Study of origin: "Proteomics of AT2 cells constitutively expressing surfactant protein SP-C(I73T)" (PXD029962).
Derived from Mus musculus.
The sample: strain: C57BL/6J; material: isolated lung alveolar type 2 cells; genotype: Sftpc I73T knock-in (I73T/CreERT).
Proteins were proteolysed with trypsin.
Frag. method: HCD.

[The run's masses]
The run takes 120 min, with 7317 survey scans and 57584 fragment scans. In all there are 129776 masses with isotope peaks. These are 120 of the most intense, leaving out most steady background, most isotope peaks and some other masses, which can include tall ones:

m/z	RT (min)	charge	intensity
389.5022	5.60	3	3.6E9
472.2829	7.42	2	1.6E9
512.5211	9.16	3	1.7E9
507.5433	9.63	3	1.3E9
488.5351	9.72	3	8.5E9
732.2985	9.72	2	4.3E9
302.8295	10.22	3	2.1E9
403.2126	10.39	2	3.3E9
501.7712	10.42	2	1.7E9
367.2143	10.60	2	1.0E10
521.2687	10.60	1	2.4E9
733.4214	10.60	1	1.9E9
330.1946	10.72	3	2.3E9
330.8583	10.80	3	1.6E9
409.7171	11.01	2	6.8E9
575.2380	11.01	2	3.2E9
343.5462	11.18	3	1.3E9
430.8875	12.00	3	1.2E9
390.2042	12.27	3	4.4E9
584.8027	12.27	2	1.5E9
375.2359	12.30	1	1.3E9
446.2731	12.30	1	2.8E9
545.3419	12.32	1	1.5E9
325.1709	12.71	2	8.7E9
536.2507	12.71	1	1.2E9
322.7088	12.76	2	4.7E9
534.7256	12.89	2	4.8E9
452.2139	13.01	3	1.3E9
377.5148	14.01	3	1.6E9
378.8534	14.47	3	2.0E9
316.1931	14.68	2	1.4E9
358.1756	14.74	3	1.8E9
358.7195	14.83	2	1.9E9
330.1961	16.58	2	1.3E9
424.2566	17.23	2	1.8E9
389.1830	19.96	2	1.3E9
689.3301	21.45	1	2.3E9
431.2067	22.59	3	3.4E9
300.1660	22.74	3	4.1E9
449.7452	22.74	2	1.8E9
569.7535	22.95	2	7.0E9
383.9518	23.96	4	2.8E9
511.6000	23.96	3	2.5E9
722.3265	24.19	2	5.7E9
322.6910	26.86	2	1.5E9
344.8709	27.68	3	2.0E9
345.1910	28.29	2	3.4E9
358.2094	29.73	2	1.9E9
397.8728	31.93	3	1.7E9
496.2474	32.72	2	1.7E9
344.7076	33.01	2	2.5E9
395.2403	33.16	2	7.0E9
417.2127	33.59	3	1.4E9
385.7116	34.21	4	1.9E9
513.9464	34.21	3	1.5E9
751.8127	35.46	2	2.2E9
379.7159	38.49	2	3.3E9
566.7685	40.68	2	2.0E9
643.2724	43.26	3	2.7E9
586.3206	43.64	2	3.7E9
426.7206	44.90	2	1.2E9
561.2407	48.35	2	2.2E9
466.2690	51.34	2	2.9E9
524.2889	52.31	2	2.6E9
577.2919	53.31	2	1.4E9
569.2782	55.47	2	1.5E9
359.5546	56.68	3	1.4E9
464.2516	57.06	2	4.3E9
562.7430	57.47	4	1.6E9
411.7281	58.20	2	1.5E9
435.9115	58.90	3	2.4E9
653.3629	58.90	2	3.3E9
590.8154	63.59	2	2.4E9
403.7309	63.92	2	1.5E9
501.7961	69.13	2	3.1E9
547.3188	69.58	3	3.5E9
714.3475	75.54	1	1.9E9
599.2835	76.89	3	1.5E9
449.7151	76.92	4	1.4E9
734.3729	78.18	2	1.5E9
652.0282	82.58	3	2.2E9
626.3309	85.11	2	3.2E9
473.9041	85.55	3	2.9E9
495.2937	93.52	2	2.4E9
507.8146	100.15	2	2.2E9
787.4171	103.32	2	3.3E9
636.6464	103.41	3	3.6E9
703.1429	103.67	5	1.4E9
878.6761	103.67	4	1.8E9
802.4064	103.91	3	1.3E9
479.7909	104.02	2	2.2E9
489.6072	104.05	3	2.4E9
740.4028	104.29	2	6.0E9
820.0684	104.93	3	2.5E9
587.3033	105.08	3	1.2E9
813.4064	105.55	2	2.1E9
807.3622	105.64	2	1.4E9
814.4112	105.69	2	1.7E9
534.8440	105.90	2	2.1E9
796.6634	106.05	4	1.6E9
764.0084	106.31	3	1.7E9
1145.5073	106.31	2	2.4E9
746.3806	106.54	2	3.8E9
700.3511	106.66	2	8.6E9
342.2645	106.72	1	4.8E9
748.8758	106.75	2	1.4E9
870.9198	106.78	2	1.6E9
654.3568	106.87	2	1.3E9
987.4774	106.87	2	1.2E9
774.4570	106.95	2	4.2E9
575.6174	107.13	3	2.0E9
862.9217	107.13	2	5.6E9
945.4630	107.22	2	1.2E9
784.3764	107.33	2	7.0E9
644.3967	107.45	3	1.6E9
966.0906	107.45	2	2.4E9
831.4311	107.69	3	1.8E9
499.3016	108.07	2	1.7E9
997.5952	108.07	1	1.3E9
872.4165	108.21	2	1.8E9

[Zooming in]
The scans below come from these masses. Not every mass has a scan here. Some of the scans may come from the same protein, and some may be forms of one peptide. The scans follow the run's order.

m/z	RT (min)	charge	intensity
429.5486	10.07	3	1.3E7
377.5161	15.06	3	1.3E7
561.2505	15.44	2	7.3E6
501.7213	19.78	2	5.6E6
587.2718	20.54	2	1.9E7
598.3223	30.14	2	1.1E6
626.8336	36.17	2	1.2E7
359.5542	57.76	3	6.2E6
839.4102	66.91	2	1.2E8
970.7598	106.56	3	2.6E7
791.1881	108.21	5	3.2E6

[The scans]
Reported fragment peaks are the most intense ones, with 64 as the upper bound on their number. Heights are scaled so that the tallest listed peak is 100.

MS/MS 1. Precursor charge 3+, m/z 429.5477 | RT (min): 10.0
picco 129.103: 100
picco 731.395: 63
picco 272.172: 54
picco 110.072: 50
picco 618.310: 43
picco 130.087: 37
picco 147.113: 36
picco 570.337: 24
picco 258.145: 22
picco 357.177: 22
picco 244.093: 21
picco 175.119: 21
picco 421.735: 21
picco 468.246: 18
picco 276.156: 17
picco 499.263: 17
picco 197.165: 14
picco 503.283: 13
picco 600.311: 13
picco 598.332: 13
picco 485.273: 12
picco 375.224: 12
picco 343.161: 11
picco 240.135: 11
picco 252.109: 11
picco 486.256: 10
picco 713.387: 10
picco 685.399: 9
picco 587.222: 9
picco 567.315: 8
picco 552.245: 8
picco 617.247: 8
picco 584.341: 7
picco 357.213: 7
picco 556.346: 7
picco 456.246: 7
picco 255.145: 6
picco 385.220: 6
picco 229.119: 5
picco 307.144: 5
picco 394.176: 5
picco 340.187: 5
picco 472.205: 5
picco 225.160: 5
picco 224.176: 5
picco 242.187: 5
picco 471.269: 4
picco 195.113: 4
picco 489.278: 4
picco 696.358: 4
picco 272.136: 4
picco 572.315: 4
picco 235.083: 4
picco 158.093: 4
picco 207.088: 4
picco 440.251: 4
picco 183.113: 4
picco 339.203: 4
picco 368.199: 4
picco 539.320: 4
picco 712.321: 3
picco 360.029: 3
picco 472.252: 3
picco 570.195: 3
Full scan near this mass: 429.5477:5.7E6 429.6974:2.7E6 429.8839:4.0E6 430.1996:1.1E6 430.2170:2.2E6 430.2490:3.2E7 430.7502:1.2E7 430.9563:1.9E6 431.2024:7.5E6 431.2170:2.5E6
Fragment matches:
147.11	y1
307.14	y2
394.18	y3
552.25	y5
272.14	b2
385.22	b3
499.26	b4
598.33	b5
368.20	b6^2
129.10	y1-H2O
130.09	y1-NH3
471.27	a4
570.34	a5
343.16	int DLN
110.07	imm H
Call: RDLNVHSASC[Carbamidomethyl]K
Match probability: 0.99
Protein: Chitinase-like protein 4 (Chil4, Q91Z98)

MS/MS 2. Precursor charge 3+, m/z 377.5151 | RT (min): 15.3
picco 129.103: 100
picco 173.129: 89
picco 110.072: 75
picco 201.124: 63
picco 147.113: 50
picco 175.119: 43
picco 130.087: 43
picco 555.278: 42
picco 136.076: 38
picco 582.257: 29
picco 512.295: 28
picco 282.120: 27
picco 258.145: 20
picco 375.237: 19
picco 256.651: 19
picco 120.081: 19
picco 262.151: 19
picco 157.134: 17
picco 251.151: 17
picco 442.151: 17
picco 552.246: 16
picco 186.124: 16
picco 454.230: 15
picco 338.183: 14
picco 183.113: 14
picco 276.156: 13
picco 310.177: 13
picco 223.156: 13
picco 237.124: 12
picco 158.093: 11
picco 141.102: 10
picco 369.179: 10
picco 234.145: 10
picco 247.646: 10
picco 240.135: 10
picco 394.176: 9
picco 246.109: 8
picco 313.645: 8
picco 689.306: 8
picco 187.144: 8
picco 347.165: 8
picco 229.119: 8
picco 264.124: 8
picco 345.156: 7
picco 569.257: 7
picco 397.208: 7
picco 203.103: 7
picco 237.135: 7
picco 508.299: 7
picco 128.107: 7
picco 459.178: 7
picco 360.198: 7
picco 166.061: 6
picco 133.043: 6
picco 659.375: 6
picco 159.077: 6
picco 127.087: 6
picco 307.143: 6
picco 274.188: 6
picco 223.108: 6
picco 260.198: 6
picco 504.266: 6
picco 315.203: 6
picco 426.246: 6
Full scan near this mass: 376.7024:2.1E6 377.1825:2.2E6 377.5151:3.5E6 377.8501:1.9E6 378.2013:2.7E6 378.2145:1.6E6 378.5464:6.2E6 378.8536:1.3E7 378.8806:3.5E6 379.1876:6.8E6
Against scan 1, the neutral mass is about 156.10 Da lighter. Shared peaks include scan 1's y1, y2, y3 and y5. Shifted by that mass: scan 1's b3 to 229.12 (b2 here).
Fragment matches:
147.11	y1
307.14	y2
394.18	y3
552.25	y5
689.31	y6
345.16	y6^2
229.12	b2
369.18	b7^2
129.10	y1-H2O
130.09	y1-NH3
201.12	a2
246.11	int SAS
110.07	imm H
133.04	imm C(cam)
Call: DLNVHSASC[Carbamidomethyl]K
Match probability: 0.99
Protein: Chitinase-like protein 4 (Chil4, Q91Z98)

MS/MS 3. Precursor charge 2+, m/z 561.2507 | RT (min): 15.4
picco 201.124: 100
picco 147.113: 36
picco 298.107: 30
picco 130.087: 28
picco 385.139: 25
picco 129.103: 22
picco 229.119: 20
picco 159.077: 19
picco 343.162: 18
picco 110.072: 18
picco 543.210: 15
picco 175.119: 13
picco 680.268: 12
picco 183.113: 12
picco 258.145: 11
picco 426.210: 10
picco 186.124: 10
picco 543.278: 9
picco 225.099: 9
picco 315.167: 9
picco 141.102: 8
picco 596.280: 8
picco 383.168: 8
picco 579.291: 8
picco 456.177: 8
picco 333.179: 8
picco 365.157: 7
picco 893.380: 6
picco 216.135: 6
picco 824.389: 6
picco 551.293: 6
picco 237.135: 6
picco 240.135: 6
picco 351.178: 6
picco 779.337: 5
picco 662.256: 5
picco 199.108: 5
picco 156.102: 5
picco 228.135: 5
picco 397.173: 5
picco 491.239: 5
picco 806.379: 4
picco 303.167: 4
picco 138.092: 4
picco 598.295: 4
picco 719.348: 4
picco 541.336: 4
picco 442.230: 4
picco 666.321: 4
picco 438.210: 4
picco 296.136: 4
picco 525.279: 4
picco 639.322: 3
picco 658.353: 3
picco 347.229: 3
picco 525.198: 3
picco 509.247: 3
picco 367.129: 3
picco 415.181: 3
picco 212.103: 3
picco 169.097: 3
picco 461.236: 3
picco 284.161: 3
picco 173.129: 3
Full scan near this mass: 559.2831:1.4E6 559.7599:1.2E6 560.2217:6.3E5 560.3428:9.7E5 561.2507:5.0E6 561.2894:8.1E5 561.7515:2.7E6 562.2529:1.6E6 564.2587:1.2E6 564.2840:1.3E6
Against scan 2, the neutral mass is about 9.04 Da lighter. Recurring here: that scan's b2 and y1. Shifted by that mass: that scan's y2 to 298.11, y3 to 385.14, y5 to 543.21, y6 to 680.27.
Fragment matches:
147.11	y1
298.11	y2
385.14	y3
456.18	y4
543.21	y5
680.27	y6
779.34	y7
893.38	y8
229.12	b2
343.16	b3
442.23	b4
579.29	b5
666.32	b6
824.39	b8
129.10	y1-H2O
130.09	y1-NH3
367.13	y3-H2O
525.20	y5-H2O
662.26	y6-H2O
719.35	b7-H2O
806.38	b8-H2O
201.12	a2
315.17	a3
551.29	a5
159.08	int SA
225.10	int HS
228.14	int LN
237.14	int VH
296.14	int HSA
351.18	int NVH
383.17	int HSAS
438.21	int NVHS
110.07	imm H
Call: DLNVHSASC[Trioxidation]K
Match probability: 0.90
Protein: Chitinase-like protein 4 (Chil4, Q91Z98)

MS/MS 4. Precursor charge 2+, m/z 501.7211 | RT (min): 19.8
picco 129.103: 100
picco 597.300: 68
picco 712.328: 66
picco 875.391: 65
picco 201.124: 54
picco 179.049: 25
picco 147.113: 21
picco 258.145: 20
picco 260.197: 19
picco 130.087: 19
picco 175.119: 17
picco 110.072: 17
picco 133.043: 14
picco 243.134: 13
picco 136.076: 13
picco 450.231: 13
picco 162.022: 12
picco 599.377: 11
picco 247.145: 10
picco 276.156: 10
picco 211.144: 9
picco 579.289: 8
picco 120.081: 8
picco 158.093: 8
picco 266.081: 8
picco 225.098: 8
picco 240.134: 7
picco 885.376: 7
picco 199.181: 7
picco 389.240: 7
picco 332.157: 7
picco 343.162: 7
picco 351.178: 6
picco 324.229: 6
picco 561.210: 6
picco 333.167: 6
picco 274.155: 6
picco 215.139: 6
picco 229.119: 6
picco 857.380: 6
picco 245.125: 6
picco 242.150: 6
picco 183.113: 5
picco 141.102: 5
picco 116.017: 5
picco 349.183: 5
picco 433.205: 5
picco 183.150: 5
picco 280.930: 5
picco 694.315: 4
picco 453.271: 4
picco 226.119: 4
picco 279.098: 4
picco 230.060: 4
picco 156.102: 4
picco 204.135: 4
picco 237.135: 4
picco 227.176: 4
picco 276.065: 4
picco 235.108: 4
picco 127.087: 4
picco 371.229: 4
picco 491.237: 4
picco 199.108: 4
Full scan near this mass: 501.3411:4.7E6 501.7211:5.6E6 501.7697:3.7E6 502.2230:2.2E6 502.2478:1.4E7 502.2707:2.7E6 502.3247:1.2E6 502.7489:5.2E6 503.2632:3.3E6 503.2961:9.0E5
Relative to scan 2, the neutral mass is about 128.10 Da lighter. The peaks in common include scan 2's b2. Moved by the same mass: scan 2's y2 to 179.05 (y1 here), y3 to 266.08 (y2 here), y6 to 561.21 (y5 here).
Fragment matches:
179.05	y1
266.08	y2
561.21	y5
229.12	b2
343.16	b3
579.29	b5
201.12	a2
110.07	imm H
133.04	imm C(cam)
Call: DLNVHSASC[Carbamidomethyl]
Match probability: 0.80
Next best: none of these (prob. 0.20)
Protein: Chitinase-like protein 4 (Chil4, Q91Z98), if the peptide is right

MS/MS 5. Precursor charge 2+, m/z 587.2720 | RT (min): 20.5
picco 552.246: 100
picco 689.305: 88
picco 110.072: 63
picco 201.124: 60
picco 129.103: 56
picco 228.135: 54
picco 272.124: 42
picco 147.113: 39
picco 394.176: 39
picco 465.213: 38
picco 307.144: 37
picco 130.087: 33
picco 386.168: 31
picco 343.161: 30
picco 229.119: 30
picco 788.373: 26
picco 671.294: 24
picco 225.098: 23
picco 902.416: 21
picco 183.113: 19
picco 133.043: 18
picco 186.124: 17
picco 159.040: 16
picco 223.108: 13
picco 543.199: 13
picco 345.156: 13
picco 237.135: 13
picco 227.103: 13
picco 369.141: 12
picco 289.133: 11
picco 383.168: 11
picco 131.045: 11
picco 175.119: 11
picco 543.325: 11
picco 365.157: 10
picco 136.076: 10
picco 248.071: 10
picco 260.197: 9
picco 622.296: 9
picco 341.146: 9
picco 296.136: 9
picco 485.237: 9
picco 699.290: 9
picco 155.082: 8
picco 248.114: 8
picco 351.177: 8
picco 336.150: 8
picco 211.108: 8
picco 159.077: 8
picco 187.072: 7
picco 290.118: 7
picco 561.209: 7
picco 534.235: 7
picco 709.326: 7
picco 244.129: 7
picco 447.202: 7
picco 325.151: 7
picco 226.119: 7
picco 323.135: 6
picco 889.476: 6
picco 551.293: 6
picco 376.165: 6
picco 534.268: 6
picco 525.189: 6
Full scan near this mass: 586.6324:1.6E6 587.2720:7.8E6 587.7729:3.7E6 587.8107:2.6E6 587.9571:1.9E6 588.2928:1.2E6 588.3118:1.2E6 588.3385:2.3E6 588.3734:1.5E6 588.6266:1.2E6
Against scan 2, this peptide measures about 43.01 Da heavier. The peaks in common include scan 2's y1, y2, y3, y5, y6 and y6^2. Shifted by that mass: that scan's b2 to 272.12.
Fragment matches:
147.11	y1
307.14	y2
394.18	y3
465.21	y4
552.25	y5
689.31	y6
345.16	y6^2
788.37	y7
902.42	y8
159.04	b1
272.12	b2
386.17	b3
485.24	b4
622.30	b5
709.33	b6
129.10	y1-H2O
130.09	y1-NH3
289.13	y2-H2O
290.12	y2-NH3
376.17	y3-H2O
447.20	y4-H2O
534.24	y5-H2O
671.29	y6-H2O
336.15	y6-H2O^2
369.14	b3-NH3
131.05	a1
244.13	a2
159.08	int SA
225.10	int HS
228.14	int LN
237.14	int VH
248.07	int SC[Carbamidomethyl]
296.14	int HSA
351.18	int NVH
383.17	int HSAS
110.07	imm H
133.04	imm C(cam)
Call: [Carbamyl]-DLNVHSASC[Carbamidomethyl]K
Match probability: 0.90
Protein: Chitinase-like protein 4 (Chil4, Q91Z98)

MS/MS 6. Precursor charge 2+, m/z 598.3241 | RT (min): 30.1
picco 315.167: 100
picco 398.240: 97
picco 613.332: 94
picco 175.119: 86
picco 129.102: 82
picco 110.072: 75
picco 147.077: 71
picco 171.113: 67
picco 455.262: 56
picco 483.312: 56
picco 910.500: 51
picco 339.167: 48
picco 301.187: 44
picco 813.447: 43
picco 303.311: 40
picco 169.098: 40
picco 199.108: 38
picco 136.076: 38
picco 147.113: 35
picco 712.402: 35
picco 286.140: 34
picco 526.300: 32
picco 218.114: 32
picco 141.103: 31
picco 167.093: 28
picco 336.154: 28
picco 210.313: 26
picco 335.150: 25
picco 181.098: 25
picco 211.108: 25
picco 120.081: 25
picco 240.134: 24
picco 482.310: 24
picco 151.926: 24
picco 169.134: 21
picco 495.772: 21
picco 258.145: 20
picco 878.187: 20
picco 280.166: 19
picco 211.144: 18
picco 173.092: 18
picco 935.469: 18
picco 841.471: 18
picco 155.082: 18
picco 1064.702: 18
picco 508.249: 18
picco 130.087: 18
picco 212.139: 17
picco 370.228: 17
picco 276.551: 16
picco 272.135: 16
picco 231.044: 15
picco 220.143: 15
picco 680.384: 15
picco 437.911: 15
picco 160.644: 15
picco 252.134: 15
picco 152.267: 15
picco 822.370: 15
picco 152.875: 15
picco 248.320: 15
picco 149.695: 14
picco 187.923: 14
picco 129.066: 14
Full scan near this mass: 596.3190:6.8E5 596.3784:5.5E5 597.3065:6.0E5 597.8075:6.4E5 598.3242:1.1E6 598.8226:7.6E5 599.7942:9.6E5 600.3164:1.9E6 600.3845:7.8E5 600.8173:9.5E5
Fragment matches:
147.11	y1
301.19	y3
398.24	y4
455.26	y5
526.30	y6
613.33	y7
712.40	y8
813.45	y9
910.50	y10
171.11	b2
286.14	b3
129.10	y1-H2O
130.09	y1-NH3
258.15	a3
252.13	int GPP
315.17	int VSAG
Call: IGDPTVSAGPPGK
Match probability: 0.99
Protein: Chitinase-like protein 4 (Chil4, Q91Z98)

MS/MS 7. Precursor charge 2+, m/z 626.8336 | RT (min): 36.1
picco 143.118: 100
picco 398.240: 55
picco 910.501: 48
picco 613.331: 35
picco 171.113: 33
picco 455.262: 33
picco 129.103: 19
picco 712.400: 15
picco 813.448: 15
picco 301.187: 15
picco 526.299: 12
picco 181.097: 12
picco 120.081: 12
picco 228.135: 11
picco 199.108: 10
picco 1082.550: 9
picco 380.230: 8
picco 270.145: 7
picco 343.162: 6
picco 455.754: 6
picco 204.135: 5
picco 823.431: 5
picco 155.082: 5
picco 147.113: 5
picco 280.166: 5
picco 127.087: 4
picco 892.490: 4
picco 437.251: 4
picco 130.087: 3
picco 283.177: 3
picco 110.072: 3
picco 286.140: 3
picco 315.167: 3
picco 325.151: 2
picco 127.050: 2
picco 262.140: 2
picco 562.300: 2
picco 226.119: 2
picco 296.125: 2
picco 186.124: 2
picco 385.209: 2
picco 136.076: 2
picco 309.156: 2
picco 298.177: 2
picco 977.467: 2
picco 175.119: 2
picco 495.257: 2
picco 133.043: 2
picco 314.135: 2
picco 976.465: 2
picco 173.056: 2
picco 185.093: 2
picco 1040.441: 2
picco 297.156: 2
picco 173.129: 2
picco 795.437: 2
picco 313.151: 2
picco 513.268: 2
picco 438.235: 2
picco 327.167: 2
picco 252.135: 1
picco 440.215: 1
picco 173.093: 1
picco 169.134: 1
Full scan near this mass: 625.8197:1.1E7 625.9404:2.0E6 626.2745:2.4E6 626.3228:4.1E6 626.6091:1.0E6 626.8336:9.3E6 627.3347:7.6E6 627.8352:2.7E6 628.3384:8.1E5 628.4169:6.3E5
Relative to scan 6, this peptide measures about 57.02 Da heavier. Shared peaks include that scan's y3, y4, y5, y6, y7, y8, y9 and y10. Shifted by that mass: scan 6's b2 to 228.14 (b3 here), b3 to 343.16 (b4 here).
Fragment matches:
147.11	y1
204.14	y2
301.19	y3
398.24	y4
455.26	y5
526.30	y6
613.33	y7
712.40	y8
813.45	y9
910.50	y10
455.75	y10^2
513.27	y11^2
1082.55	y12
171.11	b2
228.14	b3
343.16	b4
440.22	b5
129.10	y1-H2O
130.09	y1-NH3
186.12	y2-H2O
283.18	y3-H2O
380.23	y4-H2O
438.24	y5-NH3
795.44	y9-H2O
892.49	y10-H2O
325.15	b4-H2O
143.12	a2
315.17	a4
127.09	int GP-CO
155.08	int GP
173.06	int GD
181.10	int PT-H2O
199.11	int PT
226.12	int AGP
252.14	int GPP
280.17	int PTV-H2O
286.14	int IGD
296.13	int DPT-H2O
298.18	int PTV
309.16	int GPPG
313.15	int SAGP
314.14	int DPT
385.21	int PTVS
Call: GIGDPTVSAGPPGK
Match probability: 0.99
Protein: Chitinase-like protein 4 (Chil4, Q91Z98)

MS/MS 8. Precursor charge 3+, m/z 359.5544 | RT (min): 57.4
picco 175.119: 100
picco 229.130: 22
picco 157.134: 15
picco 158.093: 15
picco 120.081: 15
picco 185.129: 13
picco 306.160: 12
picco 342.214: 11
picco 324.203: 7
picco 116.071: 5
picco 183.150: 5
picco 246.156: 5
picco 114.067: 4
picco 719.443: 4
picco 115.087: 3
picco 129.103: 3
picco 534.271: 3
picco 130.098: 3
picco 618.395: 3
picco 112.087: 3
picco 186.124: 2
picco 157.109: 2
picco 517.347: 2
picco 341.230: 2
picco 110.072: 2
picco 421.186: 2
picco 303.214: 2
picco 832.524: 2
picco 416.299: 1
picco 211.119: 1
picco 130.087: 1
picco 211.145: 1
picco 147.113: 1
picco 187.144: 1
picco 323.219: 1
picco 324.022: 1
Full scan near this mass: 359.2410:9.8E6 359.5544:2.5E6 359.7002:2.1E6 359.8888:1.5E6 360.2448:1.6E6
Fragment matches:
175.12	y1
303.21	y2
416.30	y3
517.35	y4
618.40	y5
719.44	y6
832.52	y7
157.11	y1-H2O
158.09	y1-NH3
183.15	int PL-CO
211.15	int PL
112.09	imm R-NH3
120.08	imm F
Call: FPLTTTLKR
Match probability: 0.99
Protein: Chitinase-like protein 4 (Chil4, Q91Z98)

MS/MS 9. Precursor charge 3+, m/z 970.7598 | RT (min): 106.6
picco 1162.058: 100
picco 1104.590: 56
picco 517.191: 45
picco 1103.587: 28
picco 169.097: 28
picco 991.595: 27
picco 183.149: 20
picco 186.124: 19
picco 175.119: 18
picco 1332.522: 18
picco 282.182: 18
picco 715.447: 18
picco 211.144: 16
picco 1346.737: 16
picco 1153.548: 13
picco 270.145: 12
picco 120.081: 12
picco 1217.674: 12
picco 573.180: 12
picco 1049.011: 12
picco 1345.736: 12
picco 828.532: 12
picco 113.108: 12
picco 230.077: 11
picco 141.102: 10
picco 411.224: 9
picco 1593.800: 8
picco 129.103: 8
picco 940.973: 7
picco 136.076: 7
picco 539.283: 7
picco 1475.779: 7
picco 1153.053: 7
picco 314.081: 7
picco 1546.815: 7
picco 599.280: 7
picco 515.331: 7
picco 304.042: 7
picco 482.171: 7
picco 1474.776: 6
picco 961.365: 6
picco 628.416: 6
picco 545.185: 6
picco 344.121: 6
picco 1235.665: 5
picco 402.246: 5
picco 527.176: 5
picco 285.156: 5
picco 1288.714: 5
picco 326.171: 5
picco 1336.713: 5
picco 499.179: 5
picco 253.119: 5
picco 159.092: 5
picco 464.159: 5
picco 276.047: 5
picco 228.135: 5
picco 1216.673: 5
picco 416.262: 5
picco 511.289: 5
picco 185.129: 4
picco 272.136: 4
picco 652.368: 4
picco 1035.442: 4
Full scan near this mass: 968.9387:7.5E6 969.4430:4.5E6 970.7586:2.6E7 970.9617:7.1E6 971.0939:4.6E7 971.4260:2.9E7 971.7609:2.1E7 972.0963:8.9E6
Fragment matches:
175.12	y1
1035.44	y9
230.08	b2
344.12	b3
120.08	imm F
159.09	imm W
Call: DNNLGGAVVWPLDM[Oxidation]DDFSGSFC[Carbamidomethyl]HQGR
Match probability: 0.60
Next best: none of these (prob. 0.40)
Protein: Chitinase-like protein 4 (Chil4, Q91Z98), if the peptide is right

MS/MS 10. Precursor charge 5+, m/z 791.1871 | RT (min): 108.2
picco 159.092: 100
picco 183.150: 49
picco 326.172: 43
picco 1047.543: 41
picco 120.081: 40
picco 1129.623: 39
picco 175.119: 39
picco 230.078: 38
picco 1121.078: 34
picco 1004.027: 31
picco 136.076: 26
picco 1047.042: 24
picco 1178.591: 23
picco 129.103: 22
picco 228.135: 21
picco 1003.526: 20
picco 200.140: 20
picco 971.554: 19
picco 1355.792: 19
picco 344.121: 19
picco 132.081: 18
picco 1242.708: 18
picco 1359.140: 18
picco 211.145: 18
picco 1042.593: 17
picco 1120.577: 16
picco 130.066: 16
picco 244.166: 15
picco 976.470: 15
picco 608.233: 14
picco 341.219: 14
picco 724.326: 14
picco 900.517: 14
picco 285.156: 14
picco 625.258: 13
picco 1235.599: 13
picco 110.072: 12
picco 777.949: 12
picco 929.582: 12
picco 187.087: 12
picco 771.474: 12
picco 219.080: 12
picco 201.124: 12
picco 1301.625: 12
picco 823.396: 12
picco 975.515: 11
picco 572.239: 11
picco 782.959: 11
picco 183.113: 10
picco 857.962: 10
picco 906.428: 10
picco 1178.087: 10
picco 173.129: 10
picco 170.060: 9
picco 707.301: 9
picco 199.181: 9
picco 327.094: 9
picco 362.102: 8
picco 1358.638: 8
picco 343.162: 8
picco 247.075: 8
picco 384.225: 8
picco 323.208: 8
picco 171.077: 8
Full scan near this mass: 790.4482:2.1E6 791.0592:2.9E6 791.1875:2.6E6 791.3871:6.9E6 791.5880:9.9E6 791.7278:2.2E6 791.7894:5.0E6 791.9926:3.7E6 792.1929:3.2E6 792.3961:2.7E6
Fragment matches:
175.12	y1
929.58	y8
777.95	y13^2
857.96	y14^2
1003.53	y17^2
1047.04	y18^2
1120.58	y19^2
1178.09	y20^2
1235.60	y21^2
1358.64	y23^2
230.08	b2
344.12	b3
200.14	y3-NH3^2
327.09	b3-NH3
625.26	b7-NH3
724.33	b8-NH3
823.40	b9-NH3
228.14	int LGG
285.16	int NLG
326.17	int PLD
362.10	int DMD
572.24	int PLDMD
110.07	imm H
120.08	imm F
159.09	imm W
1004.03	y17^2 isotope
1047.54	y18^2 isotope
1121.08	y19^2 isotope
1178.59	y20^2 isotope
1359.14	y23^2 isotope
Call: DNNLGGAVVWPLDMDDFSGSFC[Carbamidomethyl]HQGRFPLTTTLKR
Match probability: 0.90
Protein: Chitinase-like protein 4 (Chil4, Q91Z98)

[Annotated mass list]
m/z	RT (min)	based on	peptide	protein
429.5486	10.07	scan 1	RDLNVHSASC[Carbamidomethyl]K	Chil4
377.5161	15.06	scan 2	DLNVHSASC[Carbamidomethyl]K	Chil4
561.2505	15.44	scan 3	DLNVHSASC[Trioxidation]K	Chil4
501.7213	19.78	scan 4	DLNVHSASC[Carbamidomethyl] (uncertain)	Chil4, if the peptide is right
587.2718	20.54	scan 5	[Carbamyl]-DLNVHSASC[Carbamidomethyl]K	Chil4
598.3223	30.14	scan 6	IGDPTVSAGPPGK	Chil4
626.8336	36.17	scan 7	GIGDPTVSAGPPGK	Chil4
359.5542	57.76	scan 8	FPLTTTLKR	Chil4
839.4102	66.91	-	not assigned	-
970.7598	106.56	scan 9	DNNLGGAVVWPLDM[Oxidation]DDFSGSFC[Carbamidomethyl]HQGR (uncertain)	Chil4, if the peptide is right
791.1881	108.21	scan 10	DNNLGGAVVWPLDMDDFSGSFC[Carbamidomethyl]HQGRFPLTTTLKR	Chil4

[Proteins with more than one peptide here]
- Scans 1, 2, 3, 5, 6, 7, 8 and 10: 6 peptides of Chitinase-like protein 4 (Chil4, Q91Z98). These scans cover residues 280-293 and 351-395 of its 402 residues. Scans 4 and 9 may belong here too.